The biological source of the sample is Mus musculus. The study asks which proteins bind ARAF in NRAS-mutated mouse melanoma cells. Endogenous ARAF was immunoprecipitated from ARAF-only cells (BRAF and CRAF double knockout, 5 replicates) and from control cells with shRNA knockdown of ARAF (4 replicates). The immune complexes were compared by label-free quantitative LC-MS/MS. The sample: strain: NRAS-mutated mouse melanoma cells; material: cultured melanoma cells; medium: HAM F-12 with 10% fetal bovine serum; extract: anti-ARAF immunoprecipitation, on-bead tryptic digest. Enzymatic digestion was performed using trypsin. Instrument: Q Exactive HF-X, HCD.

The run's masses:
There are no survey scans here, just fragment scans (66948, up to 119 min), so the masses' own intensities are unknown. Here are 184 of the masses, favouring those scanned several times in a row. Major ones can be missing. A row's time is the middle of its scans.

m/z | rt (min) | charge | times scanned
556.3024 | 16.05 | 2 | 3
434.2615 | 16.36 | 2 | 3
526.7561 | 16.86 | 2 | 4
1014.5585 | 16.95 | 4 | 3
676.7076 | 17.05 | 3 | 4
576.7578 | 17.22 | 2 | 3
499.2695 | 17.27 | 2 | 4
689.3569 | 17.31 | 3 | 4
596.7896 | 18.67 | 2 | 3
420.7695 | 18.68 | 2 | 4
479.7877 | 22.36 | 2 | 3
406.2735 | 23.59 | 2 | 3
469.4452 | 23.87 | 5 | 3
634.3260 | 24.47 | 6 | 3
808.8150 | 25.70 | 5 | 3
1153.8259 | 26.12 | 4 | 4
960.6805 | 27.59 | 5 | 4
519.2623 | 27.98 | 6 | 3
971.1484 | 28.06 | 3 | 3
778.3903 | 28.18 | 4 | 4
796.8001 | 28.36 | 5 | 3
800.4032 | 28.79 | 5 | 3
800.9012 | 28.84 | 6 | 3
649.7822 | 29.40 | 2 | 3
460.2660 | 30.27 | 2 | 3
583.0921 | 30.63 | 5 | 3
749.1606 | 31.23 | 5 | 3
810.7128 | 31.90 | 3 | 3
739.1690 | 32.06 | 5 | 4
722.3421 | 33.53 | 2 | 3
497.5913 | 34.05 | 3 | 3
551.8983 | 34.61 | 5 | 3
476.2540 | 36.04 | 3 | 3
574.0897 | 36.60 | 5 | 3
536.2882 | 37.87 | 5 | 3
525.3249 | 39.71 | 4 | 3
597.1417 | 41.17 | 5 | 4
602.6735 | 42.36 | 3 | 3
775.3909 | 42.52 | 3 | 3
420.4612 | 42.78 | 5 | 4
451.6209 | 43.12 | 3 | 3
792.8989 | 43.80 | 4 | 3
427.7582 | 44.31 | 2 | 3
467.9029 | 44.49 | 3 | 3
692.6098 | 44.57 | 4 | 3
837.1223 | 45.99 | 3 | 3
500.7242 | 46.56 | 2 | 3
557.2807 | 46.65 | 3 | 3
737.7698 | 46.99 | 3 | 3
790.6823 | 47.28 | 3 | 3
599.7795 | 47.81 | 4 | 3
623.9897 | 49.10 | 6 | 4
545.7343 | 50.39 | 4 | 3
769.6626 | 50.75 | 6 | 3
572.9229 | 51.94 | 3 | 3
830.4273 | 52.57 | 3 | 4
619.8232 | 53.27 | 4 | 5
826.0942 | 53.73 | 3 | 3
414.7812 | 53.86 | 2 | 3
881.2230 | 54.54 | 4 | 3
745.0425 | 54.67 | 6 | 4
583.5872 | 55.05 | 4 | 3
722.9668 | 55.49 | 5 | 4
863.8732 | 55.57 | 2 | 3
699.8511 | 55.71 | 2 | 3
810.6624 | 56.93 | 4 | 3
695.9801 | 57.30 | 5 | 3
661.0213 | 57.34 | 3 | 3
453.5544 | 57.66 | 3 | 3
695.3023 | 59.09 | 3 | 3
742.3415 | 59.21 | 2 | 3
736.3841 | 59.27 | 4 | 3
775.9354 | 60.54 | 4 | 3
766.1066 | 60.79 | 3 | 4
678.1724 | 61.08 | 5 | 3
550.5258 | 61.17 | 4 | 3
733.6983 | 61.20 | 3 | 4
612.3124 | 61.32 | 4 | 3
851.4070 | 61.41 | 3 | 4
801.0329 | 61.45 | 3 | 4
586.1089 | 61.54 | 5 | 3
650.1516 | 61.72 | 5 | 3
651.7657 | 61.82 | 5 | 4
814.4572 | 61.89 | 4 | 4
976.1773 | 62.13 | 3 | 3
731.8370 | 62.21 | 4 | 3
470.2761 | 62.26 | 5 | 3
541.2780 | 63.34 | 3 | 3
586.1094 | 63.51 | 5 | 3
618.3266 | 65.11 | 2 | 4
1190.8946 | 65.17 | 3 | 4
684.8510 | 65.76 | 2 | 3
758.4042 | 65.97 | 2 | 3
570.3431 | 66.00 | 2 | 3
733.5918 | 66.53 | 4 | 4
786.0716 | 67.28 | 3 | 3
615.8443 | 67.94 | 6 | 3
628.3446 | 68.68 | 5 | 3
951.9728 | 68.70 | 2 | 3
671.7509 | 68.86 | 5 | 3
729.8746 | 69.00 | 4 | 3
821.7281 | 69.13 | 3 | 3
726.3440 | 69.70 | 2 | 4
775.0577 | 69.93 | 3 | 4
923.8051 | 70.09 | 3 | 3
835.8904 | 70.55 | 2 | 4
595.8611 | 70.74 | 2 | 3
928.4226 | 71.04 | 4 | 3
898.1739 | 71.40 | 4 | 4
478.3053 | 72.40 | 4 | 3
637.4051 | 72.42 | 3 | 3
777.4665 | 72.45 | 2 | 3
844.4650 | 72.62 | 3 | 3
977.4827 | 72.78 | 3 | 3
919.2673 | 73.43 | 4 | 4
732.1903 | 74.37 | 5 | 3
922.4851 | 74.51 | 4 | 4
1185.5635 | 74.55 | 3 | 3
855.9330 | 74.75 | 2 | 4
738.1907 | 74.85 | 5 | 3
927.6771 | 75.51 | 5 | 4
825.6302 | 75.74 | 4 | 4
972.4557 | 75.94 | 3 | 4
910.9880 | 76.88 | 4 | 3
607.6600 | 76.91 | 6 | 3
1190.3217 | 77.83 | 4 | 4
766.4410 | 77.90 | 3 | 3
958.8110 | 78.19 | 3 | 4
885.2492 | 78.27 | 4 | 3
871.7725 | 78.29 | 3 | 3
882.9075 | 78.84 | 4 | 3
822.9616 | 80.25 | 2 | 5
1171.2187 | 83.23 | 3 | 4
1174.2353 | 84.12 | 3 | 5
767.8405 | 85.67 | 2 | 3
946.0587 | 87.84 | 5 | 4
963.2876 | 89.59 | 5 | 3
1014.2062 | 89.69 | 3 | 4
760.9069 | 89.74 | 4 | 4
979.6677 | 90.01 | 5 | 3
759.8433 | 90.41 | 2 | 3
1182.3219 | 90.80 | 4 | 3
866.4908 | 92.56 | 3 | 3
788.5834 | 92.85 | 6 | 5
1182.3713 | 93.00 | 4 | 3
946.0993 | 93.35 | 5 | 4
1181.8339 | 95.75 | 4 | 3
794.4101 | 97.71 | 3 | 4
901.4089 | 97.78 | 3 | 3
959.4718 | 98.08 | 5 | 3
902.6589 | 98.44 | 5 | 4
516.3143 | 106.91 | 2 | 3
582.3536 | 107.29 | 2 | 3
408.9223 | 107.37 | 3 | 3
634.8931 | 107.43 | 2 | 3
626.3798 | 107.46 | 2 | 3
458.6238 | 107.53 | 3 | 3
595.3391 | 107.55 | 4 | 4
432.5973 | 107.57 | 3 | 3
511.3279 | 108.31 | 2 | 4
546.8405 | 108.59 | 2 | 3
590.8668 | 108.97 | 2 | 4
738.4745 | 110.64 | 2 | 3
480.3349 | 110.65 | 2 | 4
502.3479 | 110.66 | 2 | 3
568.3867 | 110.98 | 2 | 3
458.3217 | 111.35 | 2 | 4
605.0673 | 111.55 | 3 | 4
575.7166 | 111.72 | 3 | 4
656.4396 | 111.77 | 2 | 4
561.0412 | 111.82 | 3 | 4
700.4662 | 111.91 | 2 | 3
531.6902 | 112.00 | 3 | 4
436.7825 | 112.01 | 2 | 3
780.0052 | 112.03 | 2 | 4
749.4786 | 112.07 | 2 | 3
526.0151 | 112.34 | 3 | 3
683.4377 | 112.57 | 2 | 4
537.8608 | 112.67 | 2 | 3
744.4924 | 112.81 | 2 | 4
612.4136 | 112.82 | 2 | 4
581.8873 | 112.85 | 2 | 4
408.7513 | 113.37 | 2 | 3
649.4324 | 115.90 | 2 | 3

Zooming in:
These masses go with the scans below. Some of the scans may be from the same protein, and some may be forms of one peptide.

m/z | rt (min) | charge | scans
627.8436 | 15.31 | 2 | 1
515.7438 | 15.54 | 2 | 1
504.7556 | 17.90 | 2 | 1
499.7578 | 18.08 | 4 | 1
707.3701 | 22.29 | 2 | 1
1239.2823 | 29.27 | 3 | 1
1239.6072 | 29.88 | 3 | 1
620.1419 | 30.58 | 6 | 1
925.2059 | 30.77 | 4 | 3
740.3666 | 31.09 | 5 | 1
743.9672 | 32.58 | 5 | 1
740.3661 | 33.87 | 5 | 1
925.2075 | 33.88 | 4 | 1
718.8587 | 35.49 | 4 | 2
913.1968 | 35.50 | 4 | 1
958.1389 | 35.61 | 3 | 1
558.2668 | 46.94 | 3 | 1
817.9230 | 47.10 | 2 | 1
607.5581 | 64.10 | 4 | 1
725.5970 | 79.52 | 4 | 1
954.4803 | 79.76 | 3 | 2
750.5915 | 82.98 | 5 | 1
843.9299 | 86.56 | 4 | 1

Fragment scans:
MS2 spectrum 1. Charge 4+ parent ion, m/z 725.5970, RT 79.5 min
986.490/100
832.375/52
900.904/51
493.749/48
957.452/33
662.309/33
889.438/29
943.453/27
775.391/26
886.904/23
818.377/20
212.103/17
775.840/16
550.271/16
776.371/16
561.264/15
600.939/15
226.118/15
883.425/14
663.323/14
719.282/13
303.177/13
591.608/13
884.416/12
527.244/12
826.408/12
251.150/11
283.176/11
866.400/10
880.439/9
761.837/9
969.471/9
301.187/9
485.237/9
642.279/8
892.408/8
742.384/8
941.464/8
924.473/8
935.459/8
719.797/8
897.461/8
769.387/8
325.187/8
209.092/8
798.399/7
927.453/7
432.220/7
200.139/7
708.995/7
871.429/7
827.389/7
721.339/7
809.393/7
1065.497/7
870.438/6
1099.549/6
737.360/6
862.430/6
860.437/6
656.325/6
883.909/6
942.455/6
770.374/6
Peak assignments:
| m/z | ion |
|---|---|
| 303.177 | y2 +QR |
| 432.220 | y3 +E |
| 561.264 | y4 +E |
| 662.309 | y5 +T |
| 775.391 | y6 +L |
| 889.438 | y7 +N |
| 986.490 | y8 +P |
| 493.749 | y8^2 |
| 719.282 | b11^2 |
| 775.840 | b12^2 +I |
| 832.375 | b13^2 +L |
| 900.904 | b14^2 +H |
| 600.939 | b14^3 |
| 957.452 | b15^2 +L |
| 708.995 | b17^3 +PN |
| 866.400 | b21^3 |
| 871.429 | y7-H2O |
| 969.471 | y8-NH3 |
| 485.237 | y8-NH3^2 |
| 942.455 | b8-H2O |
| 721.339 | prec-NH3^4 |
| 212.103 | int(PN) |
| 251.150 | int(LH) |
| 325.187 | int(LPN) |
Proposed peptide: FNKEQQNAFYEILHLPNLTEEQR, carrying a calcium ion in place of two protons (+37.947 Da) at an undetermined site
Certainty: 90%

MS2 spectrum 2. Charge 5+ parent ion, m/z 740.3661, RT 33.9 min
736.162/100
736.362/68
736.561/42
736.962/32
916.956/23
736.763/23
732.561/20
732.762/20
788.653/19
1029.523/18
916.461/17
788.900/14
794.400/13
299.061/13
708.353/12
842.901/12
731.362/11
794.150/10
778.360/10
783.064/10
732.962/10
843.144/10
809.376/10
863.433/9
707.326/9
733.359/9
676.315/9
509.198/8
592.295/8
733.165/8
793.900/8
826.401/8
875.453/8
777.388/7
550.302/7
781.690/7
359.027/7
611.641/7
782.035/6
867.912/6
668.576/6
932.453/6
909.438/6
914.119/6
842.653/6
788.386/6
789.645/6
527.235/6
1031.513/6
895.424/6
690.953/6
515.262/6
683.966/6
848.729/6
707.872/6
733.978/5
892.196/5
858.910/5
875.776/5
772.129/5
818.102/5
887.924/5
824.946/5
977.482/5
Peak assignments:
| m/z | ion |
|---|---|
| 875.453 | y8 |
| 932.453 | y9 +G |
| 1029.523 | y10 +P |
| 515.262 | y10^2 |
| 824.946 | y16^2 |
| 550.302 | y16^3 |
| 809.376 | b8 |
| 527.235 | b10^2 +ED |
| 683.966 | b20^3 |
| 781.690 | b23^3 +GVH |
| 509.198 | b5-H2O |
| 736.763 | prec-H2O^5 |
| 736.962 | prec-NH3^5 |
Proposed peptide: EDGN[Ammonia-loss]KPGKEDGNKPGKEDGNGVHVVKPGDTVNDIAK
Certainty: 25%
Could also be: EDGNKPGKEDGN[Ammonia-loss]KPGKEDGNGVHVVKPGDTVNDIAK (5%); EDGNKPGKEDGNKPGKEDGN[Ammonia-loss]GVHVVKPGDTVNDIAK (5%)

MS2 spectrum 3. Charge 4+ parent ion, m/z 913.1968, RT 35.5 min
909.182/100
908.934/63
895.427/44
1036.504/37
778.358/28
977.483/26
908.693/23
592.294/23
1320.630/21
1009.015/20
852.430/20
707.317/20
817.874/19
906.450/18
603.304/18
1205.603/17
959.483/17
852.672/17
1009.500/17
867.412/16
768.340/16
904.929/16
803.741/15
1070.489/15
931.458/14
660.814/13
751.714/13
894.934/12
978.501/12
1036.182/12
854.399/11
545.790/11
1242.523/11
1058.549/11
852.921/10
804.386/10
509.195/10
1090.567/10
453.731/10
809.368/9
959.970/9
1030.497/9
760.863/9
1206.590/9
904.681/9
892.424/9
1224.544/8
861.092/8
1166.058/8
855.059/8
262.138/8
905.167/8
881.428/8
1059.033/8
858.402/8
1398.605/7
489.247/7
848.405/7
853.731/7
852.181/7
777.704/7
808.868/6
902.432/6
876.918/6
Peak assignments:
| m/z | ion |
|---|---|
| 262.138 | y2 +DK |
| 592.294 | y6 |
| 707.317 | y7 +N[Deamidated] |
| 778.358 | y8 +A |
| 906.450 | y9 +K |
| 453.731 | y9^2 |
| 977.483 | y10 +A |
| 489.247 | y10^2 |
| 1090.567 | y11 +I |
| 545.790 | y11^2 |
| 1205.603 | y12 +D |
| 603.304 | y12^2 |
| 894.934 | y18^2 |
| 1070.489 | b10 |
| 853.731 | b25^3 |
| 959.483 | y10-H2O |
| 809.368 | b8-NH3 |
| 808.868 | b16-NH3^2 |
| 858.402 | b17-NH3^2 |
| 908.693 | prec-NH3^4 |
Proposed peptide: EDGNKPGKEDGNGVHVVKPGDTVNDIAKAN[Deamidated]GTTADK picked at isotope +1
Certainty: 50%

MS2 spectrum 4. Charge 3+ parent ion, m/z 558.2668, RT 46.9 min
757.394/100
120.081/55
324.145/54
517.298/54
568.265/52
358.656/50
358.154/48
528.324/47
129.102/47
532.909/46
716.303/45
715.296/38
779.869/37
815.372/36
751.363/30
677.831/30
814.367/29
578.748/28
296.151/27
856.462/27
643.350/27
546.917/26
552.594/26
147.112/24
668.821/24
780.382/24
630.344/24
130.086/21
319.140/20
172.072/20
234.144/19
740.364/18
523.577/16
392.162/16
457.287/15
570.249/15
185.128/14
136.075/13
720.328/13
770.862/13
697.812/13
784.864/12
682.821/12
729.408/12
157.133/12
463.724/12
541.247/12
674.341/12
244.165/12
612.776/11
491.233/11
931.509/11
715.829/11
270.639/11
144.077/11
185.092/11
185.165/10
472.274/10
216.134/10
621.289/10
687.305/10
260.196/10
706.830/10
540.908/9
Peak assignments:
| m/z | ion |
|---|---|
| 147.112 | y1 +K |
| 234.144 | y2 +S |
| 517.298 | y5 +PSV |
| 621.289 | y11^2 |
| 677.831 | y12^2 +I |
| 751.363 | y13^2 +F |
| 779.869 | y14^2 +G |
| 172.072 | b2 +NG |
| 319.140 | b3 +F |
| 578.748 | b10^2 |
| 720.328 | b13^2 +PSV |
| 129.102 | y1-H2O |
| 130.086 | y1-NH3 |
| 216.134 | y2-H2O |
| 612.776 | y11-NH3^2 |
| 668.821 | y12-H2O^2 |
| 770.862 | y14-H2O^2 |
| 144.077 | a2 |
| 552.594 | prec-NH3^3 |
| 120.081 | imm. F |
Proposed peptide: NGFIQSLKDDPSVSK, carrying a calcium ion in place of two protons (+37.947 Da) at an undetermined site
Certainty: 90%

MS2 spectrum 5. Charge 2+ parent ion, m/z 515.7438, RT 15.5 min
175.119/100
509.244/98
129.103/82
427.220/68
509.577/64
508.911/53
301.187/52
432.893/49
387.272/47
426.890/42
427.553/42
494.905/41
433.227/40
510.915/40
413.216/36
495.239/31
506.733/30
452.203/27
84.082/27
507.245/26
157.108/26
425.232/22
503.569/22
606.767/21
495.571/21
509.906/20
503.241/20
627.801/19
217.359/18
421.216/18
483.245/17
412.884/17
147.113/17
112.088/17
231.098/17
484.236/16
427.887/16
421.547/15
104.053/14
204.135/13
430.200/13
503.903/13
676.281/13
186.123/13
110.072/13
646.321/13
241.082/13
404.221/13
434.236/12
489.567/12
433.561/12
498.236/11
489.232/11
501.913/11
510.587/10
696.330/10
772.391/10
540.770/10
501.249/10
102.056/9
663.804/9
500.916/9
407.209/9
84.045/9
Peak assignments:
| m/z | ion |
|---|---|
| 147.113 | y1 +K |
| 204.135 | y2 +G |
| 301.187 | y3 +P |
| 772.391 | y7 |
| 129.103 | y1-H2O |
| 186.123 | y2-H2O |
| 241.082 | b2-H2O |
| 102.056 | a1 |
| 231.098 | a2 |
| 506.733 | prec-H2O^2 |
| 84.045 | imm. E-H2O |
| 84.082 | imm. K-NH3 |
Proposed peptide: EEDNNKPGK
Certainty: 90%

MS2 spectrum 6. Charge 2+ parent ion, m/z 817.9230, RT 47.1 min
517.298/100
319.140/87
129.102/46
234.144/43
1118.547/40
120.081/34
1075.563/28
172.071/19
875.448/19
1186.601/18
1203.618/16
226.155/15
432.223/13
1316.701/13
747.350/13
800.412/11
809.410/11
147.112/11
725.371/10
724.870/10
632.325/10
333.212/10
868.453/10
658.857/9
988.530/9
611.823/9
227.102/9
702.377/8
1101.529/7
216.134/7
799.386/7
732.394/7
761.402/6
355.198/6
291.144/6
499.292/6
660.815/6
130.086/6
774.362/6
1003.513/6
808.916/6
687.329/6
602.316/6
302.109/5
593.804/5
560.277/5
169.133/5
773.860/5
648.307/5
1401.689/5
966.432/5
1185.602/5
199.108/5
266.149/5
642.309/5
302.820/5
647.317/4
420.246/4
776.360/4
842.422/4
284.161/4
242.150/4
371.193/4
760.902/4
Against scan 4, this peptide measures about 37.95 Da lighter. Shared peaks include scan 4's b2, b3, y1, y2 and y5. Shifted by that mass, divided by the ion's charge: that scan's y11^2 to 602.316, y12^2 to 658.857, y13^2 to 732.394, y14^2 to 760.902.
Peak assignments:
| m/z | ion |
|---|---|
| 147.112 | y1 +K |
| 234.144 | y2 +S |
| 333.212 | y3 +V |
| 420.246 | y4 +S |
| 517.298 | y5 +P |
| 632.325 | y6 +D |
| 747.350 | y7 +D |
| 875.448 | y8 +K |
| 988.530 | y9 +L |
| 1075.563 | y10 +S |
| 1203.618 | y11 +Q |
| 602.316 | y11^2 |
| 1316.701 | y12 +I |
| 658.857 | y12^2 |
| 732.394 | y13^2 +F |
| 760.902 | y14^2 +G |
| 172.071 | b2 +NG |
| 319.140 | b3 +F |
| 432.223 | b4 +I |
| 560.277 | b5 +Q |
| 647.317 | b6 +S |
| 1003.513 | b9 +LKD |
| 1118.547 | b10 +D |
| 1401.689 | b13 +PSV |
| 129.102 | y1-H2O |
| 130.086 | y1-NH3 |
| 216.134 | y2-H2O |
| 499.292 | y5-H2O |
| 1185.602 | y11-H2O |
| 1186.601 | y11-NH3 |
| 593.804 | y11-NH3^2 |
| 302.109 | b3-NH3 |
| 1101.529 | b10-NH3 |
| 291.144 | a3 |
| 808.916 | prec-H2O^2 |
| 809.410 | prec-NH3^2 |
| 242.150 | int(IQ) |
| 266.149 | int(PSV-H2O) |
| 284.161 | int(PSV) |
| 371.193 | int(PSVS) |
| 120.081 | imm. F |
| 761.402 | y14^2+i |
Proposed peptide: NGFIQSLKDDPSVSK
Certainty: 99%

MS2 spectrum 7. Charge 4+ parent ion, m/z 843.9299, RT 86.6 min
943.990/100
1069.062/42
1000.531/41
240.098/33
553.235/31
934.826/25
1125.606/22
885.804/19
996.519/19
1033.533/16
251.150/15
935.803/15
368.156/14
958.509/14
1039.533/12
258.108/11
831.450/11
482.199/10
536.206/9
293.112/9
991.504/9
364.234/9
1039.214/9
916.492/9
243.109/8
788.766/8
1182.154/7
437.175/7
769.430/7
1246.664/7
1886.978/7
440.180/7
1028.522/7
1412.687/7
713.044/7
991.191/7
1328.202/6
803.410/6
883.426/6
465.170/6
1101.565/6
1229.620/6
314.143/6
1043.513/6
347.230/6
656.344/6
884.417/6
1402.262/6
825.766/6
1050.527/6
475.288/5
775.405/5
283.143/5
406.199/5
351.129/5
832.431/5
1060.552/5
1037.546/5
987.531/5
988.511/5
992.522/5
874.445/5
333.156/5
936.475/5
Peak assignments:
| m/z | ion |
|---|---|
| 347.230 | y3 +SLK |
| 475.288 | y4 +Q |
| 1886.978 | y16 |
| 943.990 | y16^2 |
| 1000.531 | y17^2 +L |
| 1069.062 | y18^2 +H |
| 713.044 | y18^3 |
| 1125.606 | y19^2 +L |
| 1182.154 | y20^2 +I |
| 1246.664 | y21^2 +E |
| 831.450 | y21^3 |
| 1328.202 | y22^2 +Y |
| 885.804 | y22^3 |
| 934.826 | y23^3 +F |
| 958.509 | y24^3 +A |
| 996.519 | y25^3 +N |
| 1039.214 | y26^3 +Q |
| 258.108 | b2 +EQ |
| 1060.552 | y18-NH3^2 |
| 240.098 | b2-H2O |
| 368.156 | b3-H2O |
| 482.199 | b4-H2O |
| 553.235 | b5-H2O |
| 243.109 | int(QN) |
| 251.150 | int(LH) |
| 293.112 | int(YE) |
| 333.156 | int(NAF) |
| 364.234 | int(ILH) |
| 406.199 | int(YEI) |
| 440.180 | int(FYE) |
Proposed peptide: EQQNAFYEILHLPNLNEEQRNGFIQSLK
Certainty: 90%

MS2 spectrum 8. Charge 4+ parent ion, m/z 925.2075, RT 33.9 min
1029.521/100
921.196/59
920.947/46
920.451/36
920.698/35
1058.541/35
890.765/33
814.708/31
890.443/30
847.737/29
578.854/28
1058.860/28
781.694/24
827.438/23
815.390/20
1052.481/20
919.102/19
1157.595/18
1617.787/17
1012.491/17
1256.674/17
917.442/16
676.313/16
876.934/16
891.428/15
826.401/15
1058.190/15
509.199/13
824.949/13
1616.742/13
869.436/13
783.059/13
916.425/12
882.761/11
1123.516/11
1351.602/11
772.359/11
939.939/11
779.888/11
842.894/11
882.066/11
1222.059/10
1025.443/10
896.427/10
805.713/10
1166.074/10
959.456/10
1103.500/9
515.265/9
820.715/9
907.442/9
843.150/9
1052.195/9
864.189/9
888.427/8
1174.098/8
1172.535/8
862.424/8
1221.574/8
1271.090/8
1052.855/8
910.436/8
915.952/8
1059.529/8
Peak assignments:
| m/z | ion |
|---|---|
| 1029.521 | y10 |
| 515.265 | y10^2 |
| 1157.595 | y11 +K |
| 1256.674 | y12 +V |
| 824.949 | y16^2 |
| 864.189 | y34^4 |
| 939.939 | b18^2 |
| 1025.443 | b20^2 +GN |
| 1103.500 | b22^2 +GV |
| 781.694 | b23^3 +H |
| 1221.574 | b24^2 +V |
| 814.708 | b24^3 |
| 1271.090 | b25^2 +V |
| 847.737 | b25^3 |
| 890.443 | b26^3 +K |
| 1012.491 | y10-NH3 |
| 509.199 | b5-H2O |
| 1616.742 | b16-H2O |
| 1617.787 | b32-H2O^2 |
| 920.698 | prec-H2O^4 |
| 920.947 | prec-NH3^4 |
| 921.196 | prec-NH3^4+i |
Proposed peptide: EDGN[Ammonia-loss]KPGKEDGNKPGKEDGNGVHVVKPGDTVNDIAK
Certainty: 15%
Could also be: EDGNKPGKEDGN[Ammonia-loss]KPGKEDGNGVHVVKPGDTVNDIAK (10%); EDGNKPGKEDGNKPGKEDGN[Ammonia-loss]GVHVVKPGDTVNDIAK (5%)

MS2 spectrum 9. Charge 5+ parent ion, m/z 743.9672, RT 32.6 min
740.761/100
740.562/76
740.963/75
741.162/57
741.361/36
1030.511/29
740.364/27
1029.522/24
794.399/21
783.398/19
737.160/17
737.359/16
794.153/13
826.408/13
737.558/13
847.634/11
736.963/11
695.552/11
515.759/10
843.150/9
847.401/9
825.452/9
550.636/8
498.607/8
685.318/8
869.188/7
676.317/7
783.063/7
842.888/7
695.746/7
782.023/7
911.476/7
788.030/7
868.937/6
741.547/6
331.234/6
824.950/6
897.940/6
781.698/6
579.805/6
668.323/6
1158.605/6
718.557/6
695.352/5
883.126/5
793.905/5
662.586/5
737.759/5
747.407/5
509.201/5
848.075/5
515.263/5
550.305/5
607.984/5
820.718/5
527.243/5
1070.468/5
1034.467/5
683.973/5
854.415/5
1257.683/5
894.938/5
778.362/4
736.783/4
Peak assignments:
| m/z | ion |
|---|---|
| 331.234 | y3 +IAK |
| 1030.511 | y10 |
| 515.759 | y10^2 |
| 1158.605 | y11 +K |
| 579.805 | y11^2 |
| 1257.683 | y12 +V |
| 747.407 | y14^2 +HV |
| 498.607 | y14^3 |
| 825.452 | y16^2 +GV |
| 550.636 | y16^3 |
| 783.063 | y23^3 |
| 826.408 | b8 |
| 1070.468 | b10 +ED |
| 685.318 | b13^2 +GNK |
| 676.317 | b13-H2O^2 |
| 740.364 | prec-H2O^5 |
| 740.562 | prec-NH3^5 |
| 740.761 | prec-NH3^5+i |
| 740.963 | prec-NH3^5+2i |
| 741.162 | prec-NH3^5+3i |
| 783.398 | y23^3+i |
Proposed peptide: EDGNKPGKEDGNKPGKEDGNGVHVVKPGDTVN[Deamidated]DIAK
Certainty: 75%

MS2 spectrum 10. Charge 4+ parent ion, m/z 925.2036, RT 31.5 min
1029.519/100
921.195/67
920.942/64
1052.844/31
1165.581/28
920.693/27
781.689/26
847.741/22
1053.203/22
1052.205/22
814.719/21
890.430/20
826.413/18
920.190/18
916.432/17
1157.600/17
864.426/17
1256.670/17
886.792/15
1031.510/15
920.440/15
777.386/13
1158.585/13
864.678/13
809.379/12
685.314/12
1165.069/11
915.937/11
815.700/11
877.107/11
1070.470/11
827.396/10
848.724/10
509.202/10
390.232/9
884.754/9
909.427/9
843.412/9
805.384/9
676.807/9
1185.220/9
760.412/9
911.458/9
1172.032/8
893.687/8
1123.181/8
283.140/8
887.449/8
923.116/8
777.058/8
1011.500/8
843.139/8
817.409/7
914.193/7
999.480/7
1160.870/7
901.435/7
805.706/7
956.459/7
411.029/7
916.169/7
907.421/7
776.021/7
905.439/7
Peak assignments:
| m/z | ion |
|---|---|
| 760.412 | y7 |
| 1029.519 | y10 +PGD |
| 1157.600 | y11 +K |
| 1256.670 | y12 +V |
| 1165.069 | y23^2 |
| 777.058 | y23^3 |
| 1052.205 | y31^3 |
| 826.413 | b8 |
| 1070.470 | b10 +ED |
| 685.314 | b13^2 +GNK |
| 1172.032 | b23^2 |
| 781.689 | b23^3 |
| 814.719 | b24^3 +V |
| 847.741 | b25^3 +V |
| 890.430 | b26^3 +K |
| 1123.181 | b33^3 |
| 1160.870 | b34^3 +I |
| 1011.500 | y10-H2O |
| 809.379 | b8-NH3 |
| 676.807 | b13-NH3^2 |
| 817.409 | b16-H2O^2 |
| 920.693 | prec-H2O^4 |
| 920.942 | prec-NH3^4 |
| 777.386 | y23^3+i |
| 921.195 | prec-NH3^4+i |
| 1165.581 | y23^2+i |
Proposed peptide: EDGNKPGKEDGNKPGKEDGN[Ammonia-loss]GVHVVKPGDTVNDIAK
Certainty: 20%
Could also be: EDGNKPGKEDGN[Ammonia-loss]KPGKEDGNGVHVVKPGDTVNDIAK (5%)

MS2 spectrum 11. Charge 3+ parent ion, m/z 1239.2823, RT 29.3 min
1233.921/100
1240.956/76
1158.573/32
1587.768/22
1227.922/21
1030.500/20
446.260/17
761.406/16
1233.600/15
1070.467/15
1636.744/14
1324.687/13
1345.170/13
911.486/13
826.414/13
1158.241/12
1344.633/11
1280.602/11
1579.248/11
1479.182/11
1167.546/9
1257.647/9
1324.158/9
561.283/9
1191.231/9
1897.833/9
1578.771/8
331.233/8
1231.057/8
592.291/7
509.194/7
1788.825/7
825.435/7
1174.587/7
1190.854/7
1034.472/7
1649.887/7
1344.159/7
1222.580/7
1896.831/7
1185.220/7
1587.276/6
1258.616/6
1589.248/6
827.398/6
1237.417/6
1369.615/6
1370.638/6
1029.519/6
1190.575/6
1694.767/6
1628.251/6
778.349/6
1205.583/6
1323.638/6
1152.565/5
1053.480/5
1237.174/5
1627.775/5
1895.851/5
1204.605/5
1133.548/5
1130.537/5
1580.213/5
Peak assignments:
| m/z | ion |
|---|---|
| 331.233 | y3 +IAK |
| 446.260 | y4 +D |
| 561.283 | y5 +N[Deamidated] |
| 761.406 | y7 +TV |
| 1030.500 | y10 +PGD |
| 1158.573 | y11 +K |
| 1257.647 | y12 +V |
| 1649.887 | y16 |
| 825.435 | y16^2 |
| 826.414 | b8 |
| 1070.467 | b10 +ED |
| 1369.615 | b13 +GNK |
| 1895.851 | b18 |
| 1053.480 | b21-H2O^2 |
| 1233.600 | prec-NH3^3 |
Proposed peptide: EDGNKPGKEDGNKPGKEDGNGVHVVKPGDTVN[Deamidated]DIAK
Certainty: 90%

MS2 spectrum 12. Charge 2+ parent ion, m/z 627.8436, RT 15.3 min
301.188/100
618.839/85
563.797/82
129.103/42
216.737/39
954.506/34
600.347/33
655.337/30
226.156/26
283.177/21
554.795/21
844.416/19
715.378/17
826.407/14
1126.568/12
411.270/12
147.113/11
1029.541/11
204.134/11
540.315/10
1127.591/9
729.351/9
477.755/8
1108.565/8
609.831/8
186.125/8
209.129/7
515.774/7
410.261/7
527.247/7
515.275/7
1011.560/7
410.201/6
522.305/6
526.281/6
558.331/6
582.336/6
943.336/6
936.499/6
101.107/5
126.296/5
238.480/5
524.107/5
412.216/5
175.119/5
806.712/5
Peak assignments:
| m/z | ion |
|---|---|
| 147.113 | y1 +K |
| 204.134 | y2 +G |
| 301.188 | y3 +P |
| 600.347 | y6 +GNK |
| 715.378 | y7 +D |
| 844.416 | y8 +E |
| 1029.541 | y10 +GK |
| 515.275 | y10^2 |
| 563.797 | y11^2 +P |
| 226.156 | b2 +KP |
| 283.177 | b3 +G |
| 411.270 | b4 +K |
| 540.315 | b5 +E |
| 655.337 | b6 +D |
| 826.407 | b8 +GN |
| 954.506 | b9 +K |
| 477.755 | b9^2 |
| 526.281 | b10^2 +P |
| 1108.565 | b11 +G |
| 554.795 | b11^2 |
| 129.103 | y1-H2O |
| 186.125 | y2-H2O |
| 209.129 | b2-NH3 |
| 522.305 | b5-H2O |
| 936.499 | b9-H2O |
| 101.107 | a1 |
| 618.839 | prec-H2O^2 |
| 527.247 | int(PGKED) |
| 515.774 | y10^2+i |
Proposed peptide: KPGKEDGNKPGK
Certainty: 99%

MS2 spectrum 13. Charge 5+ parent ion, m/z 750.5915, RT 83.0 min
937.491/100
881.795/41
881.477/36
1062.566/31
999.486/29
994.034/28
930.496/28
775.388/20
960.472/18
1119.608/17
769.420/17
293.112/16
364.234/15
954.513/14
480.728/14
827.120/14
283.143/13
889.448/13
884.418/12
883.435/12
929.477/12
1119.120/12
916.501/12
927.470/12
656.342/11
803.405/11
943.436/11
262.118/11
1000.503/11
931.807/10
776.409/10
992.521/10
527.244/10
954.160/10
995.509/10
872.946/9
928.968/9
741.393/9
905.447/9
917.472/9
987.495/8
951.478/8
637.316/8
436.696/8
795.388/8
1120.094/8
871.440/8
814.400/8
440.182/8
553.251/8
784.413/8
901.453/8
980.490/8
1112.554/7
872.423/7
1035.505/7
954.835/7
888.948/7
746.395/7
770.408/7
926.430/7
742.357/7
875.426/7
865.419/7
Peak assignments:
| m/z | ion |
|---|---|
| 888.948 | y15^2 |
| 937.491 | y16^2 +P |
| 994.034 | y17^2 +L |
| 1062.566 | y18^2 +H |
| 1119.120 | y19^2 +L |
| 746.395 | y19^3 |
| 827.120 | y21^3 +EI |
| 881.477 | y22^3 +Y |
| 930.496 | y23^3 +F |
| 954.160 | y24^3 +A |
| 262.118 | b2 +FN |
| 775.388 | b6 |
| 960.472 | b8 +NA |
| 480.728 | b8^2 |
| 928.968 | y16-NH3^2 |
| 436.696 | b7-NH3^2 |
| 943.436 | b8-NH3 |
| 929.477 | b15-H2O^2 |
| 1035.505 | b17-NH3^2 |
| 293.112 | int(YE) |
| 364.234 | int(ILH) |
| 440.182 | int(FYE) |
| 889.448 | y15^2+i |
Proposed peptide: FNKEQQNAFYEILHLPNLTEEQRNGFIQSLK
Certainty: 90%

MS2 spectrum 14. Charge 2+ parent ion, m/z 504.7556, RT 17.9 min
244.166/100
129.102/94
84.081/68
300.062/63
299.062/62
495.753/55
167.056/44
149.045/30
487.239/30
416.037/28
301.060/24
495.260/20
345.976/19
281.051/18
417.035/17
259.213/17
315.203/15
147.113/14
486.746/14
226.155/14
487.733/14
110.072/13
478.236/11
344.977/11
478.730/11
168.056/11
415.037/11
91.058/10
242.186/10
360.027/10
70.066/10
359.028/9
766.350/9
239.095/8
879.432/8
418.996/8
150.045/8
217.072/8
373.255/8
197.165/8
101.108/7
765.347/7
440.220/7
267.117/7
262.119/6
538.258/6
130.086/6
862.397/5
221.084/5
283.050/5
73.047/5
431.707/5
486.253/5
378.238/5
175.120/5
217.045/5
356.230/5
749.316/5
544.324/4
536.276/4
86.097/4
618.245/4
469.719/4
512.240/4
Peak assignments:
| m/z | ion |
|---|---|
| 147.113 | y1 +K |
| 244.166 | y2 +P |
| 315.203 | y3 +A |
| 242.186 | b2 +KL |
| 356.230 | b3 +N |
| 765.347 | b7 |
| 862.397 | b8 +P |
| 431.707 | b8^2 |
| 129.102 | y1-H2O |
| 130.086 | y1-NH3 |
| 226.155 | y2-H2O |
| 749.316 | y7-H2O |
| 101.108 | a1 |
| 495.753 | prec-H2O^2 |
| 70.066 | imm. P |
| 84.081 | imm. K-NH3 |
| 86.097 | imm. L/I |
Proposed peptide: KLNDAQAPK, carrying an aluminium ion in place of three protons (+23.958 Da) at an undetermined site
Certainty: 90%

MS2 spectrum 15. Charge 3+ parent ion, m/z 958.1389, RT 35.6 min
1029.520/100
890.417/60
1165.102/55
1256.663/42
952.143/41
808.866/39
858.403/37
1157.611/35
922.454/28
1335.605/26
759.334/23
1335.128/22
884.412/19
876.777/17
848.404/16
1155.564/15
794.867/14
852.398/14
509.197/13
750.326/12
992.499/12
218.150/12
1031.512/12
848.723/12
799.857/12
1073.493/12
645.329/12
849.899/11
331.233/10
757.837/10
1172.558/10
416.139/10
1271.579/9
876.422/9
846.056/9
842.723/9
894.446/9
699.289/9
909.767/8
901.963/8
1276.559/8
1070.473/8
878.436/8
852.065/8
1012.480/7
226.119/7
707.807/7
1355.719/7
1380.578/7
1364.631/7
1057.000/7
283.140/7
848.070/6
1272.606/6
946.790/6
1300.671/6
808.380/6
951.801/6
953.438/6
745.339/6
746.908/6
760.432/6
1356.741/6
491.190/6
Peak assignments:
| m/z | ion |
|---|---|
| 218.150 | y2 +AK |
| 331.233 | y3 +I |
| 1029.520 | y10 |
| 1157.611 | y11 +K |
| 746.908 | y14^2 +HVV |
| 901.963 | y18^2 |
| 1165.102 | y23^2 |
| 876.777 | y26^3 +GNK |
| 416.139 | b4 |
| 1070.473 | b10 |
| 759.334 | b15^2 |
| 808.866 | b16^2 +V |
| 858.403 | b17^2 +V |
| 922.454 | b18^2 +K |
| 1057.000 | b21^2 +PGD |
| 1271.579 | b25^2 |
| 1012.480 | y10-NH3 |
| 750.326 | b15-H2O^2 |
| 799.857 | b16-H2O^2 |
| 849.899 | b17-NH3^2 |
| 952.143 | prec-H2O^3 |
Proposed peptide: EDGNKPGKEDGN[Ammonia-loss]GVHVVKPGDTVNDIAK
Certainty: 35%

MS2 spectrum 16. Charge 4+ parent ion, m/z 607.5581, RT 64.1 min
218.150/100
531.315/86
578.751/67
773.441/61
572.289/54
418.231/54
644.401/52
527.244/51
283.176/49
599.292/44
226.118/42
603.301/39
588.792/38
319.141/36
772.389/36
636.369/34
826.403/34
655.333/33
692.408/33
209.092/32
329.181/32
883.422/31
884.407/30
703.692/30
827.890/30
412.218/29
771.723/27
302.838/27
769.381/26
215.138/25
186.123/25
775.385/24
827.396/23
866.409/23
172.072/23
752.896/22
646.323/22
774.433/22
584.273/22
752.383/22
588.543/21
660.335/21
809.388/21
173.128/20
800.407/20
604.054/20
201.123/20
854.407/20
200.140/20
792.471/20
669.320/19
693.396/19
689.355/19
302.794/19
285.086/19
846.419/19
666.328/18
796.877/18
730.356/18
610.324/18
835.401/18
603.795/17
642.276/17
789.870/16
Peak assignments:
| m/z | ion |
|---|---|
| 218.150 | y2 +AK |
| 418.231 | y4 +AE |
| 531.315 | y5 +L |
| 644.401 | y6 +I |
| 773.441 | y7 +E |
| 636.369 | y12^2 |
| 703.692 | y19^3 |
| 771.723 | y21^3 +GF |
| 172.072 | b2 +NG |
| 319.141 | b3 +F |
| 578.751 | b10^2 |
| 827.890 | b15^2 |
| 200.140 | y2-H2O |
| 201.123 | y2-NH3 |
| 329.181 | y3-H2O |
| 603.301 | prec-NH3^4 |
Proposed peptide: NGFIQSLKDDPSVSKEILAEAK with a calcium ion in place of two protons (+37.947 Da); the site is not settled
Certainty: 40%

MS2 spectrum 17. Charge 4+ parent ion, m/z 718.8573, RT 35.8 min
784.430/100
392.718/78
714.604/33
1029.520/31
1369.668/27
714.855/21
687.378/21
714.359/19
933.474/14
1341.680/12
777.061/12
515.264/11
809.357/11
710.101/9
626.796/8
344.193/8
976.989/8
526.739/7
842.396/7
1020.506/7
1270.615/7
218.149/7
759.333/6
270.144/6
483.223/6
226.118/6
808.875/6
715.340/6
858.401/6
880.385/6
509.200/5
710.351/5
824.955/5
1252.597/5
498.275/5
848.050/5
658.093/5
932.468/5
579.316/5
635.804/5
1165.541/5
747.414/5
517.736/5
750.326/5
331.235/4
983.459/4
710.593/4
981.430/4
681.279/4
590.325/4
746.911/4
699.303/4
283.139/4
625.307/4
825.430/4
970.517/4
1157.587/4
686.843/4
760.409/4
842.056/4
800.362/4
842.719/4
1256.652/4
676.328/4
Peak assignments:
| m/z | ion |
|---|---|
| 218.149 | y2 +AK |
| 331.235 | y3 +I |
| 760.409 | y7 |
| 932.468 | y9 +GD |
| 1029.520 | y10 +P |
| 515.264 | y10^2 |
| 579.316 | y11^2 +K |
| 746.911 | y14^2 +HVV |
| 498.275 | y14^3 |
| 824.955 | y16^2 +GV |
| 825.430 | y24^3 |
| 681.279 | b7 |
| 759.333 | b15^2 |
| 808.875 | b16^2 +V |
| 858.401 | b17^2 +V |
| 509.200 | b5-H2O |
| 750.326 | b15-H2O^2 |
| 800.362 | b16-NH3^2 |
| 714.359 | prec-H2O^4 |
| 714.604 | prec-NH3^4 |
| 283.139 | int(GN[Ammonia-loss]K) |
| 714.855 | prec-NH3^4+i |
| 747.414 | y14^2+i |
Proposed peptide: EDGN[Ammonia-loss]KPGKEDGNGVHVVKPGDTVNDIAK
Certainty: 35%

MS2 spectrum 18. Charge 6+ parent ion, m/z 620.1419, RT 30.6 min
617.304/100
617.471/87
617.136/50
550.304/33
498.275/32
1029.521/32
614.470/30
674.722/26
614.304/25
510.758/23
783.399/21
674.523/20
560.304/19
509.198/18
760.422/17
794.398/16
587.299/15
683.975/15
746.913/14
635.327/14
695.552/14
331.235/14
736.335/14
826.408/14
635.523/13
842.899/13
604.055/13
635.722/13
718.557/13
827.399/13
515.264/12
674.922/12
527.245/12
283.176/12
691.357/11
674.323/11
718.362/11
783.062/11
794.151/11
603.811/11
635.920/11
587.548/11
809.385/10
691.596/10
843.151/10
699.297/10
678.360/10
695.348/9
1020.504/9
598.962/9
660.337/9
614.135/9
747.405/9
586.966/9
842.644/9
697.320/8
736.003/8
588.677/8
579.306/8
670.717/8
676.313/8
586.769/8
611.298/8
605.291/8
Peak assignments:
| m/z | ion |
|---|---|
| 331.235 | y3 +IAK |
| 560.304 | y5 +ND |
| 760.422 | y7 +TV |
| 1029.521 | y10 +PGD |
| 515.264 | y10^2 |
| 579.306 | y11^2 +K |
| 746.913 | y14^2 +HVV |
| 498.275 | y14^3 |
| 550.304 | y16^3 +GV |
| 783.062 | y23^3 |
| 826.408 | b8 |
| 809.385 | b8-NH3 |
| 676.313 | b13-H2O^2 |
| 617.136 | prec-H2O^6 |
| 617.304 | prec-NH3^6 |
| 283.176 | int(KPG) |
| 527.245 | int(PGKED) |
| 617.471 | prec-NH3^6+i |
| 783.399 | y23^3+i |
Proposed peptide: EDGNKPGKEDGNKPGKEDGN[Deamidated]GVHVVKPGDTVNDIAK
Certainty: 35%
Could also be: EDGN[Deamidated]KPGKEDGNKPGKEDGNGVHVVKPGDTVNDIAK (35%); EDGNKPGKEDGN[Deamidated]KPGKEDGNGVHVVKPGDTVNDIAK (10%)

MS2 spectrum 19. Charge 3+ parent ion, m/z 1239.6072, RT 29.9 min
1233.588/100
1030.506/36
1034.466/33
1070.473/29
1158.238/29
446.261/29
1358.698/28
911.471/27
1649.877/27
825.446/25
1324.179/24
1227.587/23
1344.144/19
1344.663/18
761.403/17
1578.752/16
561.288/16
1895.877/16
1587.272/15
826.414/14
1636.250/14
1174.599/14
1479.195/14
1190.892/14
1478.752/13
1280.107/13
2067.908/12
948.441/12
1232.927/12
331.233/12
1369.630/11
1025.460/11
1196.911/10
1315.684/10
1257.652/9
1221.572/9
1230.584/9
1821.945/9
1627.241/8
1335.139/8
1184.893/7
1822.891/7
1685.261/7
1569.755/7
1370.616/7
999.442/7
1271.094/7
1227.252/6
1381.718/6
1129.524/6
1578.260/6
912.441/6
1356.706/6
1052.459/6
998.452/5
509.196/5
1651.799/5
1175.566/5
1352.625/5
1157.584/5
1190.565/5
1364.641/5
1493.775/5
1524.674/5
Peak assignments:
| m/z | ion |
|---|---|
| 331.233 | y3 +IAK |
| 446.261 | y4 +D |
| 561.288 | y5 +N[Deamidated] |
| 761.403 | y7 +TV |
| 1030.506 | y10 +PGD |
| 1257.652 | y12 +VK |
| 1493.775 | y14 +HV |
| 1649.877 | y16 +GV |
| 825.446 | y16^2 |
| 826.414 | b8 |
| 1070.473 | b10 +ED |
| 1369.630 | b13 +GNK |
| 1651.799 | b16 +PGK |
| 1895.877 | b18 +ED |
| 948.441 | b18^2 |
| 1578.260 | b31^2 |
| 1052.459 | b10-H2O |
| 1025.460 | b20-NH3^2 |
| 1221.572 | b24-NH3^2 |
| 1271.094 | b25-NH3^2 |
| 1335.139 | b26-NH3^2 |
| 1569.755 | b31-NH3^2 |
| 1233.588 | prec-NH3^3 |
| 1578.752 | b31^2+i |
Proposed peptide: EDGNKPGKEDGNKPGKEDGNGVHVVKPGDTVN[Deamidated]DIAK picked at isotope +1
Certainty: 90%

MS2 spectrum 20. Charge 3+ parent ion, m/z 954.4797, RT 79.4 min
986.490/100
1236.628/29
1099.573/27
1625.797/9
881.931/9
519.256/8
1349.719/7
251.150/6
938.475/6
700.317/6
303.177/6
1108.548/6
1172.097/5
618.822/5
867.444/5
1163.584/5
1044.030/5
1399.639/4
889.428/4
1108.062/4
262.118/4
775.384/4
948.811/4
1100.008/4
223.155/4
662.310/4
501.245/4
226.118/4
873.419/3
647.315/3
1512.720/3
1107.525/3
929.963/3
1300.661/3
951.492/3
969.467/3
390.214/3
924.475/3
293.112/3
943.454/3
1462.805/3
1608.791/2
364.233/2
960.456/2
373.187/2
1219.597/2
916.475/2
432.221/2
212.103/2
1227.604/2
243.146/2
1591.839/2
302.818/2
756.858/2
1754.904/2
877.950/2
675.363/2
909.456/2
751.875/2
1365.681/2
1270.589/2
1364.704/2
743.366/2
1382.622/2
Compared with scan 1, the neutral mass is about 37.94 Da lighter. The peaks in common include scan 1's y2, y3, y5 and y8. Shifted by that mass, divided by the ion's charge: that scan's b11^2 to 700.317, b12^2 to 756.858, b14^2 to 881.931, b15^2 to 938.475.
Peak assignments:
| m/z | ion |
|---|---|
| 303.177 | y2 +QR |
| 432.221 | y3 +E |
| 662.310 | y5 +TE |
| 986.490 | y8 +PNL |
| 1099.573 | y9 +L |
| 1236.628 | y10 +H |
| 618.822 | y10^2 |
| 1349.719 | y11 +L |
| 675.363 | y11^2 |
| 1462.805 | y12 +I |
| 1591.839 | y13 +E |
| 1754.904 | y14 +Y |
| 877.950 | y14^2 |
| 951.492 | y15^2 +F |
| 1108.062 | y18^2 +QNA |
| 1172.097 | y19^2 +Q |
| 1300.661 | y21^2 +KE |
| 867.444 | y21^3 |
| 262.118 | b2 +FN |
| 390.214 | b3 +K |
| 519.256 | b4 +E |
| 647.315 | b5 +Q |
| 960.456 | b8 +QNA |
| 1107.525 | b9 +F |
| 1270.589 | b10 +Y |
| 1399.639 | b11 +E |
| 700.317 | b11^2 |
| 1512.720 | b12 +I |
| 756.858 | b12^2 |
| 1625.797 | b13 +L |
| 881.931 | b14^2 +H |
| 938.475 | b15^2 +L |
| 1044.030 | b17^2 +PN |
| 969.467 | y8-NH3 |
| 1219.597 | y10-NH3 |
| 1163.584 | y19-NH3^2 |
| 1227.604 | y20-H2O^2 |
| 373.187 | b3-NH3 |
| 501.245 | b4-H2O |
| 873.419 | b14-NH3^2 |
| 929.963 | b15-NH3^2 |
| 948.811 | prec-NH3^3 |
| 212.103 | int(PN) |
| 223.155 | int(LH-CO) |
| 243.146 | int(NK) |
| 251.150 | int(LH) |
| 293.112 | int(YE) |
| 364.233 | int(ILH) |
Proposed peptide: FNKEQQNAFYEILHLPNLTEEQR
Certainty: 99%

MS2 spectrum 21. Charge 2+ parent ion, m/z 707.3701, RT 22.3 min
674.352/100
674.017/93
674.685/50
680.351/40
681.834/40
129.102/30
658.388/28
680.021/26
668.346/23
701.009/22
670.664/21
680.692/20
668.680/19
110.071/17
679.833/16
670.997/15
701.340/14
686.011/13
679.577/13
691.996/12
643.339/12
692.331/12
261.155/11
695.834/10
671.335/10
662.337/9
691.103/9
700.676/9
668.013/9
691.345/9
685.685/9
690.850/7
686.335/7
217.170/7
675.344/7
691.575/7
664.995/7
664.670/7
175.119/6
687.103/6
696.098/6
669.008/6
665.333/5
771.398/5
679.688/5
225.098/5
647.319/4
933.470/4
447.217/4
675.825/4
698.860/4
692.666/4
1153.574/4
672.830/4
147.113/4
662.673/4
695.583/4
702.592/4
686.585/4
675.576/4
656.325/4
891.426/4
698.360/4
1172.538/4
Peak assignments: no assignments
Proposed peptide: unidentified

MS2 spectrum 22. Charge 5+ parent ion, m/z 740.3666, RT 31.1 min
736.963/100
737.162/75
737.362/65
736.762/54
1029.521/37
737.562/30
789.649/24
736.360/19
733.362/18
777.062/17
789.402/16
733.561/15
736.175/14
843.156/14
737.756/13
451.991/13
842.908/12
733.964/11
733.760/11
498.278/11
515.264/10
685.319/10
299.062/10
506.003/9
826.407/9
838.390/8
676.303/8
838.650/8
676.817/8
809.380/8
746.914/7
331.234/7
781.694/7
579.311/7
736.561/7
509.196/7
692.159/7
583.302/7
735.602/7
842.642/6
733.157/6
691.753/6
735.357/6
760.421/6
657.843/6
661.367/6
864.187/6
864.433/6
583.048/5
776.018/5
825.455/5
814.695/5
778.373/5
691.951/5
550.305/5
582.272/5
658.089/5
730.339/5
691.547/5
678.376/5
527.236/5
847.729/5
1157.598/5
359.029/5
Peak assignments:
| m/z | ion |
|---|---|
| 331.234 | y3 +IAK |
| 760.421 | y7 |
| 1029.521 | y10 +PGD |
| 515.264 | y10^2 |
| 579.311 | y11^2 +K |
| 678.376 | y13^2 +VV |
| 746.914 | y14^2 +H |
| 498.278 | y14^3 |
| 550.305 | y16^3 +GV |
| 809.380 | b8 |
| 527.236 | b10^2 +ED |
| 676.817 | b13^2 +GNK |
| 781.694 | b23^3 |
| 847.729 | b25^3 +VV |
| 509.196 | b5-H2O |
| 736.762 | prec-H2O^5 |
| 736.963 | prec-NH3^5 |
| 737.162 | prec-NH3^5+i |
| 737.362 | prec-NH3^5+2i |
| 737.562 | prec-NH3^5+3i |
Proposed peptide: EDGN[Ammonia-loss]KPGKEDGNKPGKEDGNGVHVVKPGDTVNDIAK
Certainty: 20%
Could also be: EDGNKPGKEDGNKPGKEDGN[Ammonia-loss]GVHVVKPGDTVNDIAK (10%); EDGNKPGKEDGN[Ammonia-loss]KPGKEDGNGVHVVKPGDTVNDIAK (5%)

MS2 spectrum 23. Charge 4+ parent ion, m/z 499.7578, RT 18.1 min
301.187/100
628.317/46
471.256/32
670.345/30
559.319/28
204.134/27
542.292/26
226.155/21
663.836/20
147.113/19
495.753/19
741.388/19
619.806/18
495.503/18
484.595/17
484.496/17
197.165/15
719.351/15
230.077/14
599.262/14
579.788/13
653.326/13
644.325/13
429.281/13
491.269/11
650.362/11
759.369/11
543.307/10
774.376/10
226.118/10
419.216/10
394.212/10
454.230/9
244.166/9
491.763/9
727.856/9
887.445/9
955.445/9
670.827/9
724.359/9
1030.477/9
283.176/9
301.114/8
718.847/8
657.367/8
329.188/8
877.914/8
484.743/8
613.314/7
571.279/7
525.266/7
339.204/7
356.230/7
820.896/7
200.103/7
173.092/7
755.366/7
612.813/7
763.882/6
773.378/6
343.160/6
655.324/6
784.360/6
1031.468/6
Relative to scan 5, the neutral mass is about 965.53 Da heavier. Shared peaks include that scan's y1, y2 and y3.
Peak assignments:
| m/z | ion |
|---|---|
| 147.113 | y1 +K |
| 204.134 | y2 +G |
| 301.187 | y3 +P |
| 429.281 | y4 +K |
| 657.367 | y6 +NN |
| 329.188 | y6^2 |
| 1030.477 | y9 +EED |
| 579.788 | y10^2 +K |
| 628.317 | y11^2 +P |
| 419.216 | y11^3 |
| 663.836 | y12^2 +A |
| 820.896 | y15^2 +DAQ |
| 877.914 | y16^2 +N |
| 356.230 | b3 +KLN |
| 471.256 | b4 +D |
| 542.292 | b5 +A |
| 670.345 | b6 +Q |
| 741.388 | b7 +A |
| 612.813 | b11^2 |
| 283.176 | y3-H2O |
| 755.366 | y7-NH3 |
| 571.279 | y10-NH3^2 |
| 619.806 | y11-NH3^2 |
| 655.324 | y12-NH3^2 |
| 719.351 | y13-NH3^2 |
| 339.204 | b3-NH3 |
| 454.230 | b4-NH3 |
| 525.266 | b5-NH3 |
| 653.326 | b6-NH3 |
| 724.359 | b7-NH3 |
| 495.503 | prec-NH3^4 |
| 200.103 | int(AQ) |
| 226.155 | int(PK) |
| 230.077 | int(ND) |
| 301.114 | int(NDA) |
| 343.160 | int(LND) |
| 599.262 | int(PKEED) |
| 495.753 | prec-NH3^4+i |
| 613.314 | b11^2+i |
Proposed peptide: KLNDAQAPKEEDNNKPGK
Certainty: 99%

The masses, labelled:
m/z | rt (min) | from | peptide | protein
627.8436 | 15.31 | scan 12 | KPGKEDGNKPGK | spa of Staphylococcus aureus, a contaminant
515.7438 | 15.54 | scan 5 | EEDNNKPGK | spa of Staphylococcus aureus, a contaminant
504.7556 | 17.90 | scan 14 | KLNDAQAPK with an aluminium ion in place of three protons (+23.958 Da); the site is not settled | spa of Staphylococcus aureus, a contaminant
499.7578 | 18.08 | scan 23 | KLNDAQAPKEEDNNKPGK | spa of Staphylococcus aureus, a contaminant
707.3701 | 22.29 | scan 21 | not assigned | -
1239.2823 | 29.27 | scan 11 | EDGNKPGKEDGNKPGKEDGNGVHVVKPGDTVN[Deamidated]DIAK | spa of Staphylococcus aureus, a contaminant
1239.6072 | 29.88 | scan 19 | EDGNKPGKEDGNKPGKEDGNGVHVVKPGDTVN[Deamidated]DIAK picked at isotope +1 | spa of Staphylococcus aureus, a contaminant
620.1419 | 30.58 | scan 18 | EDGNKPGKEDGNKPGKEDGN[Deamidated]GVHVVKPGDTVNDIAK (site uncertain) | spa of Staphylococcus aureus, a contaminant
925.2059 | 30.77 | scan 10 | EDGNKPGKEDGNKPGKEDGN[Ammonia-loss]GVHVVKPGDTVNDIAK (only a guess) | spa of Staphylococcus aureus, a contaminant, if the peptide is right
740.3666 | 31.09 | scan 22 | EDGN[Ammonia-loss]KPGKEDGNKPGKEDGNGVHVVKPGDTVNDIAK (only a guess) | spa of Staphylococcus aureus, a contaminant, if the peptide is right
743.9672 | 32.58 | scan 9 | EDGNKPGKEDGNKPGKEDGNGVHVVKPGDTVN[Deamidated]DIAK (uncertain) | spa of Staphylococcus aureus, a contaminant, if the peptide is right
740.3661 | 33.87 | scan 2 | EDGN[Ammonia-loss]KPGKEDGNKPGKEDGNGVHVVKPGDTVNDIAK (only a guess) | spa of Staphylococcus aureus, a contaminant, if the peptide is right
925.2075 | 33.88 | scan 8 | EDGN[Ammonia-loss]KPGKEDGNKPGKEDGNGVHVVKPGDTVNDIAK (only a guess) | spa of Staphylococcus aureus, a contaminant, if the peptide is right
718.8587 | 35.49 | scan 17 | EDGN[Ammonia-loss]KPGKEDGNGVHVVKPGDTVNDIAK (only a guess) | spa of Staphylococcus aureus, a contaminant, if the peptide is right
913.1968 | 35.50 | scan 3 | EDGNKPGKEDGNGVHVVKPGDTVNDIAKAN[Deamidated]GTTADK picked at isotope +1 (only a guess) | spa of Staphylococcus aureus, a contaminant, if the peptide is right
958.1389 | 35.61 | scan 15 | EDGNKPGKEDGN[Ammonia-loss]GVHVVKPGDTVNDIAK (only a guess) | spa of Staphylococcus aureus, a contaminant, if the peptide is right
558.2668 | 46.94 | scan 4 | NGFIQSLKDDPSVSK + a calcium ion in place of two protons (+37.947 Da) (site open) | spa of Staphylococcus aureus, a contaminant
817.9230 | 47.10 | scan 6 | NGFIQSLKDDPSVSK | spa of Staphylococcus aureus, a contaminant
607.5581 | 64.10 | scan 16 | NGFIQSLKDDPSVSKEILAEAK with a calcium ion in place of two protons (+37.947 Da); the site is not settled (only a guess) | spa of Staphylococcus aureus, a contaminant, if the peptide is right
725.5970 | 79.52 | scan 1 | FNKEQQNAFYEILHLPNLTEEQR plus a calcium ion in place of two protons (+37.947 Da), site not determined | spa of Staphylococcus aureus, a contaminant
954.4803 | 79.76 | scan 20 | FNKEQQNAFYEILHLPNLTEEQR | spa of Staphylococcus aureus, a contaminant
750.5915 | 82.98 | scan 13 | FNKEQQNAFYEILHLPNLTEEQRNGFIQSLK | spa of Staphylococcus aureus, a contaminant
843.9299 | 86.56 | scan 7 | EQQNAFYEILHLPNLNEEQRNGFIQSLK | spa of Staphylococcus aureus, a contaminant

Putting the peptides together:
- Scans 1, 4, 5, 6, 7, 11, 12, 13, 14, 18, 19, 20 and 23: 9 peptides of Immunoglobulin G-binding protein A (spa, P38507, Staphylococcus aureus), a common contaminant. These scans cover residues 219-246, 261-269, 274-311, 319-344 and 393-428 of its 508 residues. Scans 2, 3, 8, 9, 10, 15, 16, 17 and 22 may belong here too.